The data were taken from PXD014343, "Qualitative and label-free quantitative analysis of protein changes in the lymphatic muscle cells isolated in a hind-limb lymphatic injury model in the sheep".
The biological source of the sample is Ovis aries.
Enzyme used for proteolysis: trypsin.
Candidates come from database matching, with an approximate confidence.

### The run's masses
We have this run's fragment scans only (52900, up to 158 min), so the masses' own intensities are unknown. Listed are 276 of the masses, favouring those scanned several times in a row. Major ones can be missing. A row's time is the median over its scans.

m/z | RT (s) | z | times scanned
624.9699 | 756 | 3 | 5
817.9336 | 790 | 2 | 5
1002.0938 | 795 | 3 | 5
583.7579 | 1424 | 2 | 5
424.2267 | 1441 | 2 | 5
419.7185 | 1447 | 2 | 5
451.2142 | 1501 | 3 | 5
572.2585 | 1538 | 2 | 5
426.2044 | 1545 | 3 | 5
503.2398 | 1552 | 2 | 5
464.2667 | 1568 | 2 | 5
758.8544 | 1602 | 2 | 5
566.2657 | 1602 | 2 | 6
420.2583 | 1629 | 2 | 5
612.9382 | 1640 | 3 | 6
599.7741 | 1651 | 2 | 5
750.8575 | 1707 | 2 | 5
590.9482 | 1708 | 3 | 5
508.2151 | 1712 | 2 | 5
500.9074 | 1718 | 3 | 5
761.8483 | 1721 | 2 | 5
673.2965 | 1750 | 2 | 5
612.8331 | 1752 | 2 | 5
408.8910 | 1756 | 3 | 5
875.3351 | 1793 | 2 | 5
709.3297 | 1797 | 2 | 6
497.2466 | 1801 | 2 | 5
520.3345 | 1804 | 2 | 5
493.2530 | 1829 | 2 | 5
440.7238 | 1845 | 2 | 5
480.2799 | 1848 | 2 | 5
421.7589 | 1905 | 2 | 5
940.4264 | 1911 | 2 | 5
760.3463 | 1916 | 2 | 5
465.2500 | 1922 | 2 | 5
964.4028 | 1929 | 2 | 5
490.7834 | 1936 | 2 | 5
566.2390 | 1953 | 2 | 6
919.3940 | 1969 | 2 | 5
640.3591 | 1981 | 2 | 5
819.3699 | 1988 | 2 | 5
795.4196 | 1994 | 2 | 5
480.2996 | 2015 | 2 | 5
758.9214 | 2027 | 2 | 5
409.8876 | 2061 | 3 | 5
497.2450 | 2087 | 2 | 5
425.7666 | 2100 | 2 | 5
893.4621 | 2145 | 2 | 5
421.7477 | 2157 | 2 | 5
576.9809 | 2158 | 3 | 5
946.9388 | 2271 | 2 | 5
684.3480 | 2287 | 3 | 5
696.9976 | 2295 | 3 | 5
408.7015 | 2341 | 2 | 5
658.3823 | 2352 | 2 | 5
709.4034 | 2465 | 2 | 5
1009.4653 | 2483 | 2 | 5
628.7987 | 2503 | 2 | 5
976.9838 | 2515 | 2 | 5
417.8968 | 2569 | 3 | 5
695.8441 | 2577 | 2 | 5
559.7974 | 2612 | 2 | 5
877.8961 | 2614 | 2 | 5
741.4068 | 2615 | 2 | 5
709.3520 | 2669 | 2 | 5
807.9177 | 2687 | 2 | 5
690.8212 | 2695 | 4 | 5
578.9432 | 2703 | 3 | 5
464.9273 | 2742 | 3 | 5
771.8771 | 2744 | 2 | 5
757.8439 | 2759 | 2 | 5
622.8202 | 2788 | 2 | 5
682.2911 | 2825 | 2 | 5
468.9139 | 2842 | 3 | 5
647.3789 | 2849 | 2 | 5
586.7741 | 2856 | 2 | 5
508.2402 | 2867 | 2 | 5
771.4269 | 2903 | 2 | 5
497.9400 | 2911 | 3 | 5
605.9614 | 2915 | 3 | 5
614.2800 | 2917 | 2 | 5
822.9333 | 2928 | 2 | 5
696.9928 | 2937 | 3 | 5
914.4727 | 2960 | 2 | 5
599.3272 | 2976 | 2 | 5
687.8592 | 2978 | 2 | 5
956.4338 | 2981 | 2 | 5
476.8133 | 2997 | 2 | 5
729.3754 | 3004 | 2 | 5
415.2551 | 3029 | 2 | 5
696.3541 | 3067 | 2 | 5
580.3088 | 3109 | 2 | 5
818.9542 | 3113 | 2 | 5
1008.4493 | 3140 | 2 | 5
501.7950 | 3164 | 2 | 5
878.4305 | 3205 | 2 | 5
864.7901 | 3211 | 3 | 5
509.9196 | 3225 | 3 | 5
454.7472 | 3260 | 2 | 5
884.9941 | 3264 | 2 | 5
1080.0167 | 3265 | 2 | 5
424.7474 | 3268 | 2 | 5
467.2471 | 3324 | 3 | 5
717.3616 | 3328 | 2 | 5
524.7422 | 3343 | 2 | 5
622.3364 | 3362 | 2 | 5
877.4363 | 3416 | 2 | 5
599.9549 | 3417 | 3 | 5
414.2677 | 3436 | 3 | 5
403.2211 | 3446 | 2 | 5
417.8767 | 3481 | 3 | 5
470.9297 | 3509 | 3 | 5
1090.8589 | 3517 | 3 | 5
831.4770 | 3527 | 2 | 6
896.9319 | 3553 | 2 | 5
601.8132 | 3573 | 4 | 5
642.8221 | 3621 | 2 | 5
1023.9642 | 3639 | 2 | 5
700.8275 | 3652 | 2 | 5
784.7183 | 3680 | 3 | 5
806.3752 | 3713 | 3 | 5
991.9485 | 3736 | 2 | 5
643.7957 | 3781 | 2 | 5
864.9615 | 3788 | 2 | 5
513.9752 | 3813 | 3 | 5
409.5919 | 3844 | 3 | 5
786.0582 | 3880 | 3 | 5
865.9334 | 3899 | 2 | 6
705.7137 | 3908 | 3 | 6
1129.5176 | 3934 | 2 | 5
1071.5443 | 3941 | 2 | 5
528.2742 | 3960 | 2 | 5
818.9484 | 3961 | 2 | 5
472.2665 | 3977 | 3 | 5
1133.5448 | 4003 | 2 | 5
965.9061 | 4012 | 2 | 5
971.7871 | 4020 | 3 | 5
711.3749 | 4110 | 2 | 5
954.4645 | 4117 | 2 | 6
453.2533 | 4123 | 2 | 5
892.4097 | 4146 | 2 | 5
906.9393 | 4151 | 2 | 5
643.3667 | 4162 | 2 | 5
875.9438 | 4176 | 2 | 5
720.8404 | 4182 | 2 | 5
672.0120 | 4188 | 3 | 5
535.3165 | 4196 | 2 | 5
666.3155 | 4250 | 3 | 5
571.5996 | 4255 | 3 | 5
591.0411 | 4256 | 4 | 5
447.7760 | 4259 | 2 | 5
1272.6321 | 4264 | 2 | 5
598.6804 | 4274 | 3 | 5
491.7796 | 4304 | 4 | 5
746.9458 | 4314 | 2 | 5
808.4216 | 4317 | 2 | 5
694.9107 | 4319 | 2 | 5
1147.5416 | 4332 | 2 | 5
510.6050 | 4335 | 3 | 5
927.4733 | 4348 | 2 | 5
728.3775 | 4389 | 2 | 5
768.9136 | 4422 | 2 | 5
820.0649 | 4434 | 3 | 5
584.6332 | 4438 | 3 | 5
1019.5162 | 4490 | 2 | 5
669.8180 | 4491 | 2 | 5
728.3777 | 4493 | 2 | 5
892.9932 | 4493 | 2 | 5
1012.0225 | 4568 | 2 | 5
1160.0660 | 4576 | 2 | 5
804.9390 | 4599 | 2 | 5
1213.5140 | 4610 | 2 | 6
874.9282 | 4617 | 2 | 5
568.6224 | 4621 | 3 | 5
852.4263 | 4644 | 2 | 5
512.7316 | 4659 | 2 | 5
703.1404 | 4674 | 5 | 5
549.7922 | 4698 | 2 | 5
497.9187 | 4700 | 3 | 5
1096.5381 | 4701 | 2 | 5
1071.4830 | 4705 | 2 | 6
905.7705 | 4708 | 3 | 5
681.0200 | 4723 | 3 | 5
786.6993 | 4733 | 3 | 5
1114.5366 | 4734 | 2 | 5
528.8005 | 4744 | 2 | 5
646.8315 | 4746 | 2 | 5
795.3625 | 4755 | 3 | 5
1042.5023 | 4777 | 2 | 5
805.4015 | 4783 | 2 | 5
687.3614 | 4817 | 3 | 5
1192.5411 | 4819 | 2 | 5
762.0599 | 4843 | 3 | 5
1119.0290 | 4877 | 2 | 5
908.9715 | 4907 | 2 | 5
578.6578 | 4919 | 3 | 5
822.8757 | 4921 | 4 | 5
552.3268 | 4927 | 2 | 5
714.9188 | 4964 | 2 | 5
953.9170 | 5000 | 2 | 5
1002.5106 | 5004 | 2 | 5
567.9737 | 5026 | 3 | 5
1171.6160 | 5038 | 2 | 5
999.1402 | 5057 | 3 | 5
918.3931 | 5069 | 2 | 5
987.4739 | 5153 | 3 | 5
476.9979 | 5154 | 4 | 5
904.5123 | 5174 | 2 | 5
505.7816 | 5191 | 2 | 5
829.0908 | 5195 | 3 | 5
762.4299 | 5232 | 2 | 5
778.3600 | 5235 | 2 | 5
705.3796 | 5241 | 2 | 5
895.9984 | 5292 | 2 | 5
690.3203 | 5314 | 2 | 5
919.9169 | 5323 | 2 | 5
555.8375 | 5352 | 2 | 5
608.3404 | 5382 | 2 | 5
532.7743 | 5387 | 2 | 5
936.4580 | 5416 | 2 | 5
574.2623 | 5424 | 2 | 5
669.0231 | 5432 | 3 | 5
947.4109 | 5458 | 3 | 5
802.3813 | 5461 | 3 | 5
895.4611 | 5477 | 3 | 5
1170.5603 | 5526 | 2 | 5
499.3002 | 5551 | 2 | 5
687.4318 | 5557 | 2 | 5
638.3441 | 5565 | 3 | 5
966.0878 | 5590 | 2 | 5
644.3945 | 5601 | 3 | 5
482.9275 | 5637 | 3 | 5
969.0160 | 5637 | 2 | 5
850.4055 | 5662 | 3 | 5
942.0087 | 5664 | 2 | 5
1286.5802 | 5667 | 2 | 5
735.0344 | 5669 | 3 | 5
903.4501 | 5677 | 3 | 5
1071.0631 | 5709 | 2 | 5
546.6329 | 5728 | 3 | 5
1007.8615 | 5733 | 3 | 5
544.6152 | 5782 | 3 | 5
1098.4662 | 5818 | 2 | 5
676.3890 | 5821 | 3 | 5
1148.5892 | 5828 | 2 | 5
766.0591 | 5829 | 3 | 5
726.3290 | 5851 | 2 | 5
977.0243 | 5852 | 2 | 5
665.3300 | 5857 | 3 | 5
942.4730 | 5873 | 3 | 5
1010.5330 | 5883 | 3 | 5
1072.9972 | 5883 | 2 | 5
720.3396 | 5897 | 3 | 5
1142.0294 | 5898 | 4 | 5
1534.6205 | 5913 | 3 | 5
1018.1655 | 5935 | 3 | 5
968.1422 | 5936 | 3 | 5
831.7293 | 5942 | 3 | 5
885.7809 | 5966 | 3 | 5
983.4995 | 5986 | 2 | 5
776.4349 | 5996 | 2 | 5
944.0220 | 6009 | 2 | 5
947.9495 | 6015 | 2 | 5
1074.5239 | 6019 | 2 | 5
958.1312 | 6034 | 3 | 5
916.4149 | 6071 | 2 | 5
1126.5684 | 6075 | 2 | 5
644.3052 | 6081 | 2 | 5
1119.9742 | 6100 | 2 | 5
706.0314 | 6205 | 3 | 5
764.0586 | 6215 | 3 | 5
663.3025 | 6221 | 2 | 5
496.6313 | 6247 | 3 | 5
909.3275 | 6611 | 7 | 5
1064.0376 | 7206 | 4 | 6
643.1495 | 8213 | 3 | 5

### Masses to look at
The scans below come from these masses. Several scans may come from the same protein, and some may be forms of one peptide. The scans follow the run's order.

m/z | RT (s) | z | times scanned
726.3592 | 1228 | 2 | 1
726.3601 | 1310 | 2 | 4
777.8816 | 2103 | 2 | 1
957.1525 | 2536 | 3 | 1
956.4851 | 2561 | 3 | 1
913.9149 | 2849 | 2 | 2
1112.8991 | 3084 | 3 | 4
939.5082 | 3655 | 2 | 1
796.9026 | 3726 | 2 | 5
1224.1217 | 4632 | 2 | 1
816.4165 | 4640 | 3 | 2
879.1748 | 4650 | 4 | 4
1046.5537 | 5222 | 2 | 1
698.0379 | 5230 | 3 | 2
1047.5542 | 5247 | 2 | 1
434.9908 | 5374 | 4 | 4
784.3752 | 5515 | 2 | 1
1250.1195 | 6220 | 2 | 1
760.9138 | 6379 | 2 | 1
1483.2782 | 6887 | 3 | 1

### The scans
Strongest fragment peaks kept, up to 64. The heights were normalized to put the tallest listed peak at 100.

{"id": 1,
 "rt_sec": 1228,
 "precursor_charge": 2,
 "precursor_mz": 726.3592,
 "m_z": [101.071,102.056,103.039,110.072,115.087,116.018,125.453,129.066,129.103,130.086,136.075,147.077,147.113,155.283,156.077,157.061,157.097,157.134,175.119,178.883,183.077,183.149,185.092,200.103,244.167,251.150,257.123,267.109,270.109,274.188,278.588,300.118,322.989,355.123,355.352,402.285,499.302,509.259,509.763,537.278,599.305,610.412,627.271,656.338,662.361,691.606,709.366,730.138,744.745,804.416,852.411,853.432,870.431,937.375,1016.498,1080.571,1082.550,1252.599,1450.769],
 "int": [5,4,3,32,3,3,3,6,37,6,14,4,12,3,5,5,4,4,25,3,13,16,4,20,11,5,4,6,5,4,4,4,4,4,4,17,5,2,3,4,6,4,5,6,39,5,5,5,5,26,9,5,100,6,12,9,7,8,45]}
Peptide call: AQGDPIPGQQESPK - high
From: Protein transport protein Sec31A (JEQ12_017562, A0A836D2D5)
Peak annotations:
ion	m/z
y8	870.431
y1-H2O	129.103
b2	200.103
b2-NH3	183.077
y1	147.113
y2	244.167
y10	1080.571
y8-H2O	852.411
y12	1252.599
y1-NH3	130.086
Imm-Q	101.071
internal GDP	270.109
internal PGQQES	627.271
b4-NH3	355.123
b3	257.123
Imm-E	102.056

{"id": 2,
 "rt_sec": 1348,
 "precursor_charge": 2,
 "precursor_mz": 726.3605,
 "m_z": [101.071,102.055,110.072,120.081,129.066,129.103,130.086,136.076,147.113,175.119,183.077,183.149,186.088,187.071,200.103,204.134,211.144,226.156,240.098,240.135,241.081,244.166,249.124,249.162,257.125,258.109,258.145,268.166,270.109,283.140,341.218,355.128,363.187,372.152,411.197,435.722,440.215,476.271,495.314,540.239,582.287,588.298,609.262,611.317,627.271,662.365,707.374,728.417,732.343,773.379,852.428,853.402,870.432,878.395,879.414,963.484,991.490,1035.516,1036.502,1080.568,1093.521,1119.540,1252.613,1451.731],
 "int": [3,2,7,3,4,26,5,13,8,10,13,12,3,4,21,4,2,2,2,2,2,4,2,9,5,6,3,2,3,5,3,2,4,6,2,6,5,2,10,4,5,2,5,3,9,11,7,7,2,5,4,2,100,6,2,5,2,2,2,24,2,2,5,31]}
Same precursor as scan 1, but 2 min later. Shared peaks include that scan's b2, b3, y1, y2, y8, y10 and y12.
Peptide call: AQGDPIPGQQESPK - very high
From: Protein transport protein Sec31A (JEQ12_017562, A0A836D2D5)
Peak annotations:
ion	m/z
y8	870.432
y1-H2O	129.103
y10	1080.568
b2	200.103
b2-NH3	183.077
internal PI-CO	183.149
internal PGQQES	627.271
y1	147.113
b4	372.152
y8++	435.722
internal QE	258.109
y7	773.379
y12	1252.613
internal PGQ	283.140
y1-NH3	130.086
b3	257.125
b6	582.287
y2	244.166
y8-H2O	852.428
internal PGQQE	540.239
Imm-Q	101.071
internal QG	186.088
internal GDP	270.109
y5	588.298
b4-NH3	355.128
internal PI	211.144
b3-NH3	240.098
Imm-E	102.055
internal PGQQ	411.197
y2-H2O	226.156
internal IPG	268.166
y8-NH3	853.402

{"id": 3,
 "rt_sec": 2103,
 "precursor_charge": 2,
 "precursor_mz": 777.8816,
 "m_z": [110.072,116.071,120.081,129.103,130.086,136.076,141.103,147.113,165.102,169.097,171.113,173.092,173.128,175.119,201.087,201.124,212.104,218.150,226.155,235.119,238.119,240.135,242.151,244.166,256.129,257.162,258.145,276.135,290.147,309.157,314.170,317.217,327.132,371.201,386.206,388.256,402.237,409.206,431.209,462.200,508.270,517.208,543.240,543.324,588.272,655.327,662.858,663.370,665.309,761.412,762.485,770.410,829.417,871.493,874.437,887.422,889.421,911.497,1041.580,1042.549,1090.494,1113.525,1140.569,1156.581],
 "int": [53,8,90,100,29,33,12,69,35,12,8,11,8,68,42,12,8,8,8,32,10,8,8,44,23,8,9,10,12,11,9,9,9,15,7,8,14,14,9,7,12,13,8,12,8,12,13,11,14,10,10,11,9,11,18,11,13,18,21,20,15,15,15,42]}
Peptide call: AELQETDLFHHSK - very high
From: Procollagen-lysine,2-oxoglutarate 5-dioxygenase 1 (JEQ12_003693, A0A836CYG4)
Peak annotations:
ion	m/z
y1-H2O	129.103
Imm-F	120.081
y1	147.113
Imm-H	110.072
b2	201.087
y1-NH3	130.086
y9	1113.525
y3	371.201
y4	508.270
y5	655.327
a2	173.092
b3	314.170

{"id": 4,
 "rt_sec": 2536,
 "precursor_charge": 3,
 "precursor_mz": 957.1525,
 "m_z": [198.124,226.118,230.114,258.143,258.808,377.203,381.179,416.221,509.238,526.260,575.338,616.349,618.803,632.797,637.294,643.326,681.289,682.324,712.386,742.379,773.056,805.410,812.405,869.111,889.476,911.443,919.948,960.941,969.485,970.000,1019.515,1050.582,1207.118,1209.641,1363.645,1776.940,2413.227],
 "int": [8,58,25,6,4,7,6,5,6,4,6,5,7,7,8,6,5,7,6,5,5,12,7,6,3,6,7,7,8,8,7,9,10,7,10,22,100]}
Peptide call: TQPQPGPEQQPQQHHVFISQVVTEK isolated at M+2 - high
From: Protein transport protein Sec31A (JEQ12_017562, A0A836D2D5)
Peak annotations:
ion	m/z
y21	2413.227
internal QP	226.118
b2	230.114
y15	1776.940
y21++	1207.118
y9	1050.582
internal QP-CO	198.124
internal PGPEQQ	637.294
y3	377.203
internal PGPE	381.179
y12++	712.386
y2-H2O	258.143
y5	575.338
internal PGPEQ	509.238

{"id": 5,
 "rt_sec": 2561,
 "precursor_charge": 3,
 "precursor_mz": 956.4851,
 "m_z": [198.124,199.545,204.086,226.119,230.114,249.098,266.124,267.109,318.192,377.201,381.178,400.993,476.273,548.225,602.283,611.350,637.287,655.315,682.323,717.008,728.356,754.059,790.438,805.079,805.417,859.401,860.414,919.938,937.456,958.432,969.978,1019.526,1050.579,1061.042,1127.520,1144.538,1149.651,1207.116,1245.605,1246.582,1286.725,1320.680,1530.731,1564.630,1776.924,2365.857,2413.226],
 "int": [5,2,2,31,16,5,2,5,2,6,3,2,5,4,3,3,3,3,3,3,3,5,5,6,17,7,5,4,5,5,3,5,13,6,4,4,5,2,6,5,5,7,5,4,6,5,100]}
Peptide call: TQPQPGPEQQPQQHHVFISQVVTEK - high
From: Protein transport protein Sec31A (JEQ12_017562, A0A836D2D5)
Peak annotations:
ion	m/z
y21	2413.226
internal QP	226.119
b2	230.114
y9	1050.579
y15	1776.924
y3	377.201
y7	790.438
internal QP-CO	198.124
y11	1286.725
y10	1149.651
y4	476.273
internal PGPE	381.178
internal QH	266.124
y21++	1207.116

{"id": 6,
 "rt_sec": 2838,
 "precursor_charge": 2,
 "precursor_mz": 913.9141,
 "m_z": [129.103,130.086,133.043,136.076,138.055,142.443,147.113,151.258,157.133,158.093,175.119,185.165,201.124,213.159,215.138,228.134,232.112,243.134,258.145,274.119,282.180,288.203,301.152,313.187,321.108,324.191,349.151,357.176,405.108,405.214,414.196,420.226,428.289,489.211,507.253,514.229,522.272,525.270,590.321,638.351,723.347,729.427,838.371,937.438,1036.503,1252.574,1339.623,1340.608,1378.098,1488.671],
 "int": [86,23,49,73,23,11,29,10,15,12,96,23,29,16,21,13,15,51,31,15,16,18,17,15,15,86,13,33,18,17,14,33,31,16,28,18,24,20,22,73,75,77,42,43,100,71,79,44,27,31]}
Peptide call: IENMSSEVVDSNPYSR - very high
From: Ubiquitin-like modifier-activating enzyme 5 (JEQ12_001813, A0A6P3E5A1)
Peak annotations:
ion	m/z
y9	1036.503
y1	175.119
y12	1339.623
y6	723.347
Imm-Y	136.076
y11	1252.574
b2	243.134
y8	937.438
y7	838.371
b3	357.176
y4	522.272
a2	215.138
y1-NH3	158.093

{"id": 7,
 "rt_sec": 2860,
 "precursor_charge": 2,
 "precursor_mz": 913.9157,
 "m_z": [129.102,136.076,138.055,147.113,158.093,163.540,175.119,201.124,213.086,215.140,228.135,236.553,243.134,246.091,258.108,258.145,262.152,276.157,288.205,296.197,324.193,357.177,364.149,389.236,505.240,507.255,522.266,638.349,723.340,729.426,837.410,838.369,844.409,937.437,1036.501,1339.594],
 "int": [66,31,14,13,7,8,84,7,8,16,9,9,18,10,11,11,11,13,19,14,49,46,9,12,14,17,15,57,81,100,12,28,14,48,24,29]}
Same precursor as scan 6 and at about the same time. The peaks in common include that scan's b2, b3, y1, y4, y6, y7, y8 and y9.
Peptide call: IENMSSEVVDSNPYSR - very high
From: Ubiquitin-like modifier-activating enzyme 5 (JEQ12_001813, A0A6P3E5A1)
Peak annotations:
ion	m/z
y1	175.119
y6	723.340
y8	937.437
b3	357.177
Imm-Y	136.076
y7	838.369
y9	1036.501
b2	243.134
a2	215.140
y4	522.266
y4-NH3	505.240
y2	262.152
internal NM	246.091
y1-NH3	158.093

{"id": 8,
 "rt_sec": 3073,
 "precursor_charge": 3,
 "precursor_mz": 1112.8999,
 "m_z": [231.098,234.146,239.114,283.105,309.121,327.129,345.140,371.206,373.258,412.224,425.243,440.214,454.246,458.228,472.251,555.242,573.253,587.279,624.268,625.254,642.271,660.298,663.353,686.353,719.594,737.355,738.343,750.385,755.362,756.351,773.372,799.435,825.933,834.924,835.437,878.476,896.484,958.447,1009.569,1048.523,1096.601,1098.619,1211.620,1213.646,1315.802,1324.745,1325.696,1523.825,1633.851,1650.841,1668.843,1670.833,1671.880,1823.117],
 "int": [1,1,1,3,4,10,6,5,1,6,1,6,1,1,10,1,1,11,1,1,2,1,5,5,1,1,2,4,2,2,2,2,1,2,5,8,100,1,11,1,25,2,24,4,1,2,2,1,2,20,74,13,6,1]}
Peptide call: not identified

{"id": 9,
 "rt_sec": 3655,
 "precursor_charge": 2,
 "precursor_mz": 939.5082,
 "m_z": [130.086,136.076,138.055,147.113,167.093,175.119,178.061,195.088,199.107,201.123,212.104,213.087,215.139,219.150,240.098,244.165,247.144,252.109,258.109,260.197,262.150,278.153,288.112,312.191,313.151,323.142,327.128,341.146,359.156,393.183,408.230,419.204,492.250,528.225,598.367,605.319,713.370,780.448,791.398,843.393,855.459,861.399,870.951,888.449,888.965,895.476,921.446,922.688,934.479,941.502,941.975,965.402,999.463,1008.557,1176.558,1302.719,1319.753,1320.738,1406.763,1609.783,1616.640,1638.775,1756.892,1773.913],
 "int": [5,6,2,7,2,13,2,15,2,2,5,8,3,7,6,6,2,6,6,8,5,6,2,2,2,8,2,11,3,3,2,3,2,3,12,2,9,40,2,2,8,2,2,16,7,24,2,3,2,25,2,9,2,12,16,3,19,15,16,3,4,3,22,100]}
Peptide call: EQTLSPTIIN(deam)GLHNIAR - very high
From: Protein transport protein Sec31A (JEQ12_017562, A0A836D2D5)
Peak annotations:
ion	m/z
y7	780.448
y8	895.476
y12	1319.753
y1	175.119
y9	1008.557
b3-H2O	341.146
b2-H2O	240.098
b2	258.109
b3	359.156
y12-NH3	1302.719
internal PTI	312.191

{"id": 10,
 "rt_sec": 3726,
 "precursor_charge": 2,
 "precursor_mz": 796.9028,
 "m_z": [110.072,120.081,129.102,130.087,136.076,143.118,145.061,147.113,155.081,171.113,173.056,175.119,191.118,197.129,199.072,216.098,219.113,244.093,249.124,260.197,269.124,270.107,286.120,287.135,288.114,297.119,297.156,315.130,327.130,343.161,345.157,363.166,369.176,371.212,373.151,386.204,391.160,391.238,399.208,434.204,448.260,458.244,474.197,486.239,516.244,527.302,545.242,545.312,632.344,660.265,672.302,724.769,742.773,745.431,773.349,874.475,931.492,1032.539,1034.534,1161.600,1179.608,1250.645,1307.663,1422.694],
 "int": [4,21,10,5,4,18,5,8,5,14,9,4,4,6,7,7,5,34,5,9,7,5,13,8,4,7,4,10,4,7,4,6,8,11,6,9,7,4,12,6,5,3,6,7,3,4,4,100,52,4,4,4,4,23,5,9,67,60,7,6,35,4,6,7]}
Peptide call: VAN(deam)GAFTGEISPGMIK - very high
From: Triosephosphate isomerase (TPI1, A0A6M6R7Y5)
Peak annotations:
ion	m/z
y5	545.312
y9	931.492
y10	1032.539
y6	632.344
y11	1179.608
internal AN(deam)G	244.093
y7	745.431
Imm-F	120.081
a2	143.118
b2	171.113
internal PGM	286.120
internal PGMI	399.208
internal AN(deam)GA	315.130
y1-H2O	129.102
y8	874.475
y2	260.197
internal N(deam)G	173.056
y1	147.113
y14	1422.694
b4	343.161
internal N(deam)GAF	391.160
y13	1307.663
internal SPGM	373.151
y11-H2O	1161.600
internal N(deam)G-CO	145.061
y4	448.260
internal FT	249.124
y1-NH3	130.087
internal AF	219.113
internal PG	155.081
y3	391.238
y12	1250.645
internal AF-CO	191.118

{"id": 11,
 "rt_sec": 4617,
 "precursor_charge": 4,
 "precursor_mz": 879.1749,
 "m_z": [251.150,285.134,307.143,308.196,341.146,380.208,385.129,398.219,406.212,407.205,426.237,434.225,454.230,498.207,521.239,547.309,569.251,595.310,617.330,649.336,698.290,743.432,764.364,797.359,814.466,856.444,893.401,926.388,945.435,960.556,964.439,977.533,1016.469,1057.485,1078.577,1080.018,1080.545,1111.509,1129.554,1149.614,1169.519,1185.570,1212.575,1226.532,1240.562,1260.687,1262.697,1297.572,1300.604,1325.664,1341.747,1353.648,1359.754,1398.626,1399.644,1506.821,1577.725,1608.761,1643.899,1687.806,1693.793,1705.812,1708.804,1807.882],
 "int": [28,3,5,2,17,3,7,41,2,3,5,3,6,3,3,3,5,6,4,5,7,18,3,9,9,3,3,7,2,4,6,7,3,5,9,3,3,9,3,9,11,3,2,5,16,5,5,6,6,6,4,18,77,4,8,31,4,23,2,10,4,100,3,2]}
Peptide call: no peptide assigned

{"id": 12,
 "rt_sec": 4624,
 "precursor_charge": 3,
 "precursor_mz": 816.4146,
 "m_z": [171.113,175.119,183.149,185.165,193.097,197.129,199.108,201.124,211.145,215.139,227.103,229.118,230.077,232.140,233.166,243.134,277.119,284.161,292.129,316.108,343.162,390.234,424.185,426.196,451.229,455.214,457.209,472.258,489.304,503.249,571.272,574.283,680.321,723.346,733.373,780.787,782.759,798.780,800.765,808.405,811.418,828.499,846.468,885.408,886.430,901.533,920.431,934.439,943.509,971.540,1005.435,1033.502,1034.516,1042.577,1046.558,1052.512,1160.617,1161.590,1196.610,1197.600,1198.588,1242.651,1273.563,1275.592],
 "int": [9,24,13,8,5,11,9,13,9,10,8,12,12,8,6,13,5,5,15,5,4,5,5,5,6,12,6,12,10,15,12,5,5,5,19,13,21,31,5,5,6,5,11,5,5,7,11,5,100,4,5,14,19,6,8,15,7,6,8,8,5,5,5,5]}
Peptide call: GYAAAEPTAN(deam)GVSTLVPIEDVGSVK isolated at M+1 - high
From: Amino acid transporter (JEQ12_005468, A0A6P7EWV4)
Peak annotations:
ion	m/z
y9	943.509
y7	733.373
b3	292.129
y9++	472.258
internal PIED	455.214
y5	489.304
y10	1042.577
y4	390.234
b14-H2O	1273.563
a2	193.097
internal AAAE	343.162

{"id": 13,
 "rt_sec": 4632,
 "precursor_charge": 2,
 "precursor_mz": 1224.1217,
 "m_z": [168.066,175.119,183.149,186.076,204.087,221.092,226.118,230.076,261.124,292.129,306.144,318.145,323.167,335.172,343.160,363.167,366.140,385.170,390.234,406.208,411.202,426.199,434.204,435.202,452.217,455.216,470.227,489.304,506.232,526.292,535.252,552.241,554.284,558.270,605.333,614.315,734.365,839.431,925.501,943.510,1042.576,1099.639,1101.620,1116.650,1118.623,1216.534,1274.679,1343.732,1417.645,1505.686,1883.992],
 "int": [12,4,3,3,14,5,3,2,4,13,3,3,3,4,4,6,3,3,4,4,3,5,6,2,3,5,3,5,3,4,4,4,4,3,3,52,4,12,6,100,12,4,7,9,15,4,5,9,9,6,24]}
Peptide call: GYAAAEPTAN(deam)GVSTLVPIEDVGSVK isolated at M+1 - high
From: Amino acid transporter (JEQ12_005468, A0A6P7EWV4)
Peak annotations:
ion	m/z
y9	943.510
y19	1883.992
b3	292.129
y10	1042.576
y13	1343.732
b5	434.204
y9-H2O	925.501
b4	363.167
y5	489.304
internal PIED	455.216
b2	221.092
internal PIEDV	554.284
y4	390.234
internal AAAE	343.160
a4	335.172
a5	406.208
internal PTAN(deam)	385.170
internal YAA	306.144

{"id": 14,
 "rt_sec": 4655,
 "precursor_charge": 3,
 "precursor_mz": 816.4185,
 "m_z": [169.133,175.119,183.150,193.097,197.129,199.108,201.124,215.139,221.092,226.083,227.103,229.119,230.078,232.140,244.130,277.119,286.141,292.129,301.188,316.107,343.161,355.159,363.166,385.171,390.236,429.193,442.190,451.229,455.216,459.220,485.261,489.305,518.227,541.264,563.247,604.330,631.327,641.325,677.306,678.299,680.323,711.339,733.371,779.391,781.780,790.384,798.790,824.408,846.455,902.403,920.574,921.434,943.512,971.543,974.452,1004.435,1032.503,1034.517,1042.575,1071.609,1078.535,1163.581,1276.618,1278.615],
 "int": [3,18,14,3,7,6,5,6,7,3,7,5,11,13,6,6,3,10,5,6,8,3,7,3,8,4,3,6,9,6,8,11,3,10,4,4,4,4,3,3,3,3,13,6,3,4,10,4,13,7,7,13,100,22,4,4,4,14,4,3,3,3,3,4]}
Peptide call: GYAAAEPTAN(deam)GVSTLVPIEDVGSVK isolated at M+1 - high
From: Amino acid transporter (JEQ12_005468, A0A6P7EWV4)
Peak annotations:
ion	m/z
y9	943.512
y7	733.371
y8	846.455
y5	489.305
internal PTAN(deam)GV	541.264
b3	292.129
internal PIED	455.216
internal AAAE	343.161
y4	390.236
b2	221.092
b4	363.166
internal GVS	244.130
b11	1004.435
b6	563.247
y6	604.330
y10	1042.575
a2	193.097
internal PTAN(deam)	385.171

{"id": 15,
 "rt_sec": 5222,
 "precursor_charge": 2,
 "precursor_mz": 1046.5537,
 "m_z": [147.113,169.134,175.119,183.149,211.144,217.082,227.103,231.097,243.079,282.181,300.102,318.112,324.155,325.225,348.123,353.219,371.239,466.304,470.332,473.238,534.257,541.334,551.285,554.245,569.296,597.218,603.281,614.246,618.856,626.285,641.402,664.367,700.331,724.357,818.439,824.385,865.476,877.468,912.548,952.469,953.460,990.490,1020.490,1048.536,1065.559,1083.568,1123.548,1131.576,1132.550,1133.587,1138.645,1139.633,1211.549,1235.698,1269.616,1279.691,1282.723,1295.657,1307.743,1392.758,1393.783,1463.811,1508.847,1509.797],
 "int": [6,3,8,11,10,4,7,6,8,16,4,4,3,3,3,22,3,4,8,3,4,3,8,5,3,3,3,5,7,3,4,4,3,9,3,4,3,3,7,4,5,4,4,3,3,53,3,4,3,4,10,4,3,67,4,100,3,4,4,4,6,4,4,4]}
Peptide call: SEMPLAALPVPSEEGNPLLK - high
From: Amino acid transporter (JEQ12_005468, A0A6P7EWV4)
Peak annotations:
ion	m/z
y12	1279.691
y10	1083.568
internal PLAA	353.219
internal PLA	282.181
y4	470.332
y1	147.113
internal PSEEGN	614.246
y6	641.402
y14	1463.811
y13	1392.758
internal PLAAL	466.304
b2	217.082
b3	348.123
b7	700.331
y10-H2O	1065.559
Probably mixed in: EMGLPPETEAVLDKDMAAPPETEVIVPVR (3+, m/z 1045.20): y1 175.119, b3 318.112, y3 371.239, y8 912.548, y10 1138.645, y11 1235.698

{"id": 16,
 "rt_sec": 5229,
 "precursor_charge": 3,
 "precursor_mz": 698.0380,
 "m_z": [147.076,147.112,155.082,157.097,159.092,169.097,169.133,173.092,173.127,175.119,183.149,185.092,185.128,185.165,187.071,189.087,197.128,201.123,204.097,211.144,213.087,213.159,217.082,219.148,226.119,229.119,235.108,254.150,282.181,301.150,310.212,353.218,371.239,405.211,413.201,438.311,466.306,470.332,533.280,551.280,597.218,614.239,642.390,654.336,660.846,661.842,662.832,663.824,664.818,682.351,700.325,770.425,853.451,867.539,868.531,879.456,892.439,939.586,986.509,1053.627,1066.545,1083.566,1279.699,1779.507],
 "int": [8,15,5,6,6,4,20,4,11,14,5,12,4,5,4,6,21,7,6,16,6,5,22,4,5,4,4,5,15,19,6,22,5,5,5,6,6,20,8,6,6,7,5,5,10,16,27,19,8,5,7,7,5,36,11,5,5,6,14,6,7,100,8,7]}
The same neutral mass as scan 15, in a different charge state and at about the same time. Shared peaks include that scan's b2, b7, y1, y4, y10 and y12.
Peptide call: SEMPLAALPVPSEEGNPLLK - high
From: Amino acid transporter (JEQ12_005468, A0A6P7EWV4)
Peak annotations:
ion	m/z
y10	1083.566
b2	217.082
internal PLAA	353.218
y4	470.332
internal PLA	282.181
y1	147.112
y9	986.509
y10-H2O++	533.280
y12	1279.699
internal PSEEGN	614.239
y10-NH3	1066.545
b7	700.325
y7	770.425
internal LPV	310.212
a2	189.087
internal VPSE	413.201

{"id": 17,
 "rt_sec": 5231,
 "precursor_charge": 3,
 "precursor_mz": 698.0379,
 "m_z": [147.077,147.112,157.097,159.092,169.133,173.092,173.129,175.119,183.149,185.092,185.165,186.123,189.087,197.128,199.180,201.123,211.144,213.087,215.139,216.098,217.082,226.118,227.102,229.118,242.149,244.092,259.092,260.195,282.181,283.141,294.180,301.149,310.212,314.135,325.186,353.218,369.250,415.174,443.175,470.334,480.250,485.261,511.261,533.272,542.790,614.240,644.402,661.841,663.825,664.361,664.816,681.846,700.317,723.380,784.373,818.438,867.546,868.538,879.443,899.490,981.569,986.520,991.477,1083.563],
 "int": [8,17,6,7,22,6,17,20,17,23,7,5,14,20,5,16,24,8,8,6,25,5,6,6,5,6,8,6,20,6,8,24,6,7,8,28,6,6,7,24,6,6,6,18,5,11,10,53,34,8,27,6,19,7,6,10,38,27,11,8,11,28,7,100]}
Same precursor as scan 16 and at about the same time. Recurring here: scan 16's b2, y1, y4, y9 and y10.
Peptide call: SEMPLAALPVPSEEGNPLLK - high
From: Amino acid transporter (JEQ12_005468, A0A6P7EWV4)
Peak annotations:
ion	m/z
y10	1083.563
internal PLAA	353.218
y9	986.520
b2	217.082
y4	470.334
internal PLA	282.181
y10-H2O++	533.272
y1	147.112
a2	189.087
internal PSEEGN	614.240
y8	899.490
internal NPL	325.186
internal PVP	294.180
internal PSE	314.135
internal PSEE	443.175
internal LAAL	369.250
internal LPV	310.212
y2	260.195

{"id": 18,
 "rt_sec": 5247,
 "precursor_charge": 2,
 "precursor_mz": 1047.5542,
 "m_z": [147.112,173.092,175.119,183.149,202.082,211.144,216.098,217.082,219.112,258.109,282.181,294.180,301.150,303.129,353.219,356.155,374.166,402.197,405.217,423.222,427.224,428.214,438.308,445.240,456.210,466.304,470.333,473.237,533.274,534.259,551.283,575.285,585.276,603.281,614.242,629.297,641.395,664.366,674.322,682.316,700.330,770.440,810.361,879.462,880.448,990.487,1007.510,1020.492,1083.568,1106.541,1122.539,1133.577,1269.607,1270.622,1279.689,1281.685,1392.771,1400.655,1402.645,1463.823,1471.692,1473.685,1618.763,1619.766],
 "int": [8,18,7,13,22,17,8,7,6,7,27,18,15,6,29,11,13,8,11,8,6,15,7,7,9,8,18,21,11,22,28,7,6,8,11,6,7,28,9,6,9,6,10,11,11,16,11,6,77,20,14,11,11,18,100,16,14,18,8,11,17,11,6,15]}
Peptide call: SEMPLAALPVPSEEGNPLLK isolated at M+2 - high
From: Amino acid transporter (JEQ12_005468, A0A6P7EWV4)
Peak annotations:
ion	m/z
y12	1279.689
y10	1083.568
internal PLAA	353.219
internal PLA	282.181
internal PVP	294.180
y4	470.333
y13	1392.771
internal PSEEGN	614.242
b7	700.330
y1	147.112
internal PLAAL	466.304
b2	217.082
y6	641.395
y7	770.440
b6	629.297
b7-H2O	682.316

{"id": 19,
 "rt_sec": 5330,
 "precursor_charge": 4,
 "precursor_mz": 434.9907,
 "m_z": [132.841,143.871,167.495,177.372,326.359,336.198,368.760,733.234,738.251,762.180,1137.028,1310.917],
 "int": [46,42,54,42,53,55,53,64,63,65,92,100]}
Peptide call: TVPM(ox)LLAKSRFSGEGK - low
From: Vacuolar protein sorting 13 homolog A (VPS13A, A0AC11B2T1), if the peptide is right
Peak annotations: no ion series assigned

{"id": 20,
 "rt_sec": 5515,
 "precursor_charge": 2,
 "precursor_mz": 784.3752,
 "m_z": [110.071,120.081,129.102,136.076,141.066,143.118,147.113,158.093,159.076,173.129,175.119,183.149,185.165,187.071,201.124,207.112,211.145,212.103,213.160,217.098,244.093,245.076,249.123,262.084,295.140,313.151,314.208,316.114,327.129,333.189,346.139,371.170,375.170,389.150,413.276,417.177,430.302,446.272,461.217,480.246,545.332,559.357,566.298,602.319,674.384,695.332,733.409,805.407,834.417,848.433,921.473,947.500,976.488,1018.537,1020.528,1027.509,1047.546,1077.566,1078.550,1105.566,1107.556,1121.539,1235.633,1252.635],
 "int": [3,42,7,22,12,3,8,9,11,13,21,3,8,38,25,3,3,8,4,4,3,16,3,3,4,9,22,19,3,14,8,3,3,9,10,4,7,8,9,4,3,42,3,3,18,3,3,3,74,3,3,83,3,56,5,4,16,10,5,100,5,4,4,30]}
Peptide call: ADEFSALC(cam)DLLGTR - very high
From: Protein transport protein Sec31A (JEQ12_017562, A0A836D2D5)
Peak annotations:
ion	m/z
y10	1105.566
y8	947.500
y7	834.417
y9	1018.537
y5	559.357
Imm-F	120.081
b2	187.071
y11	1252.635
y1	175.119
b3	316.114
y6	674.384
internal DE	245.076
y3	333.189
a2	159.076
internal LC(cam)D	389.150
y1-NH3	158.093
y4	446.272
Probably mixed in: SLLVIPNTLAVNAAQDSTDLVAK (3+, m/z 785.10): y1 147.113, b2 201.124, b3 314.208, b4 413.276, y4 430.302, y5 545.332, y7 733.409, y8 848.433

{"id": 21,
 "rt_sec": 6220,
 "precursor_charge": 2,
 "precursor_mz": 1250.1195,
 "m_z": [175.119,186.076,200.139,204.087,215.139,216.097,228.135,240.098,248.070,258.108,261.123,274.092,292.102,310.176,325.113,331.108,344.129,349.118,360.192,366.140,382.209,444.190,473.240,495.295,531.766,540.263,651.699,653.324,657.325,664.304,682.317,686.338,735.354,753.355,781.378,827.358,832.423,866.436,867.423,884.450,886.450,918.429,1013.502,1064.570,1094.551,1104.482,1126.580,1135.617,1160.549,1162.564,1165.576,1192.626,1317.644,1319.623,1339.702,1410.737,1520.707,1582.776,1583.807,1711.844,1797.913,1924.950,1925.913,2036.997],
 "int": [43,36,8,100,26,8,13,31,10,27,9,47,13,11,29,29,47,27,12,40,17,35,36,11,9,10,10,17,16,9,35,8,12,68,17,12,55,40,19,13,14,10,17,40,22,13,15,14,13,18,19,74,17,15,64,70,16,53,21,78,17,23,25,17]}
Peptide call: SC(cam)TILNVEGDAFGAGLLQSYLDR - high
From: Amino acid transporter (JEQ12_005468, A0A6P7EWV4)
Peak annotations:
ion	m/z
y16	1711.844
y11	1192.626
y13	1410.737
y12	1339.702
y15	1582.776
y1	175.119
y9	1064.570
b4-H2O	444.190
b3-H2O	331.108
b3	349.118
y18	1924.950
y5	653.324
y6	781.378
y21++	1126.580
y10	1135.617
b2	248.070

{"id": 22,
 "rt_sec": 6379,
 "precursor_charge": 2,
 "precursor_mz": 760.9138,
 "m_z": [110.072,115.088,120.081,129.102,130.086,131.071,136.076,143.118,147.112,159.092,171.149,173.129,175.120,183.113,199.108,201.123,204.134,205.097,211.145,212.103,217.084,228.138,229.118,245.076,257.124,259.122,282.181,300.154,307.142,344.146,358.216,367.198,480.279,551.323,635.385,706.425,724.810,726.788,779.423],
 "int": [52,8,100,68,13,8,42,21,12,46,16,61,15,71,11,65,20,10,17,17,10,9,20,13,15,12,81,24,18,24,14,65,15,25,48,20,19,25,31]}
Peptide call: VTVVDEVLDALYGK - very high
From: Apoptosis-associated speck-like protein containing a CARD (JEQ12_012549, A0A6P3EGG6)
Peak annotations:
ion	m/z
b3-H2O	282.181
b2-H2O	183.113
y1-H2O	129.102
b2	201.123
y3	367.198
a2	173.129
Imm-Y	136.076
y7	779.423
y5	551.323
internal VDE	344.146
internal LDA	300.154
internal EV	229.118
y2	204.134
y4	480.279
y1-NH3	130.086
internal DE	245.076
y1	147.112

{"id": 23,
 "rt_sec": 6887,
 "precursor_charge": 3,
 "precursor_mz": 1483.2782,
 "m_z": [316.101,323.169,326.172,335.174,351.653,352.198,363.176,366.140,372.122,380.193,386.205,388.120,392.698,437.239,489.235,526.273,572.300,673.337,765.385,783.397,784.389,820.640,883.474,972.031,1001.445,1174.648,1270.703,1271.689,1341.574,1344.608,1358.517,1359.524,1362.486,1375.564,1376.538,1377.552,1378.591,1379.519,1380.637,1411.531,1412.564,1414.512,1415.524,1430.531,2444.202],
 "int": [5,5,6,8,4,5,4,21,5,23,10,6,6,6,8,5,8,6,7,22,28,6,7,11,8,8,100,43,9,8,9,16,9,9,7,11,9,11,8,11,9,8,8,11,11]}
Peptide call: no reliable match

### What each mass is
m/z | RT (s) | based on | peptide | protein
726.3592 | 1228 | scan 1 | AQGDPIPGQQESPK | Protein transport protein Sec31A (A0A836D2D5)
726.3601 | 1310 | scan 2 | AQGDPIPGQQESPK | Protein transport protein Sec31A (A0A836D2D5)
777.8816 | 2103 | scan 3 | AELQETDLFHHSK | Procollagen-lysine,2-oxoglutarate 5-dioxygenase 1 (A0A836CYG4)
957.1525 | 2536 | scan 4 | TQPQPGPEQQPQQHHVFISQVVTEK isolated at M+2 | Protein transport protein Sec31A (A0A836D2D5)
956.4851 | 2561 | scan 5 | TQPQPGPEQQPQQHHVFISQVVTEK | Protein transport protein Sec31A (A0A836D2D5)
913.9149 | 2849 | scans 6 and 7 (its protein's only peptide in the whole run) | IENMSSEVVDSNPYSR | Ubiquitin-like modifier-activating enzyme 5 (A0A6P3E5A1) (rests on one peptide)
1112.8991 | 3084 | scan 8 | no label | -
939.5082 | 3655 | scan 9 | EQTLSPTIIN(deam)GLHNIAR | Protein transport protein Sec31A (A0A836D2D5)
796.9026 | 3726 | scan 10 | VAN(deam)GAFTGEISPGMIK | TPI1
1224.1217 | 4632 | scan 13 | GYAAAEPTAN(deam)GVSTLVPIEDVGSVK isolated at M+1 | Amino acid transporter (A0A6P7EWV4)
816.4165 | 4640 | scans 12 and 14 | GYAAAEPTAN(deam)GVSTLVPIEDVGSVK isolated at M+1 | Amino acid transporter (A0A6P7EWV4)
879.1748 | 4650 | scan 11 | no label | -
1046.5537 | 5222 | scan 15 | SEMPLAALPVPSEEGNPLLK | Amino acid transporter (A0A6P7EWV4)
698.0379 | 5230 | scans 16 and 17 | SEMPLAALPVPSEEGNPLLK | Amino acid transporter (A0A6P7EWV4)
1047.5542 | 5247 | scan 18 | SEMPLAALPVPSEEGNPLLK isolated at M+2 | Amino acid transporter (A0A6P7EWV4)
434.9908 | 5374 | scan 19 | TVPM(ox)LLAKSRFSGEGK (uncertain) | VPS13A, if the peptide is right
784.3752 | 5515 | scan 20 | ADEFSALC(cam)DLLGTR | Protein transport protein Sec31A (A0A836D2D5)
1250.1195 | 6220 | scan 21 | SC(cam)TILNVEGDAFGAGLLQSYLDR | Amino acid transporter (A0A6P7EWV4)
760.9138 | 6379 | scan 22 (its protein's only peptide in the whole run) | VTVVDEVLDALYGK | Apoptosis-associated speck-like protein containing a CARD (A0A6P3EGG6) (rests on one peptide)
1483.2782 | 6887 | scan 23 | no label | -

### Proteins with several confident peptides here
- Scans 1, 2, 4, 5, 9 and 20: 4 peptides of Protein transport protein Sec31A (JEQ12_017562, A0A836D2D5). These scans cover residues 439-463, 689-702, 816-829 and 1201-1217 of its 1262 residues.
- Scans 12, 13, 14, 15, 16, 17, 18 and 21: 3 peptides of Amino acid transporter (JEQ12_005468, A0A6P7EWV4). These scans cover residues 12-36, 467-489 and 504-523 of its 541 residues.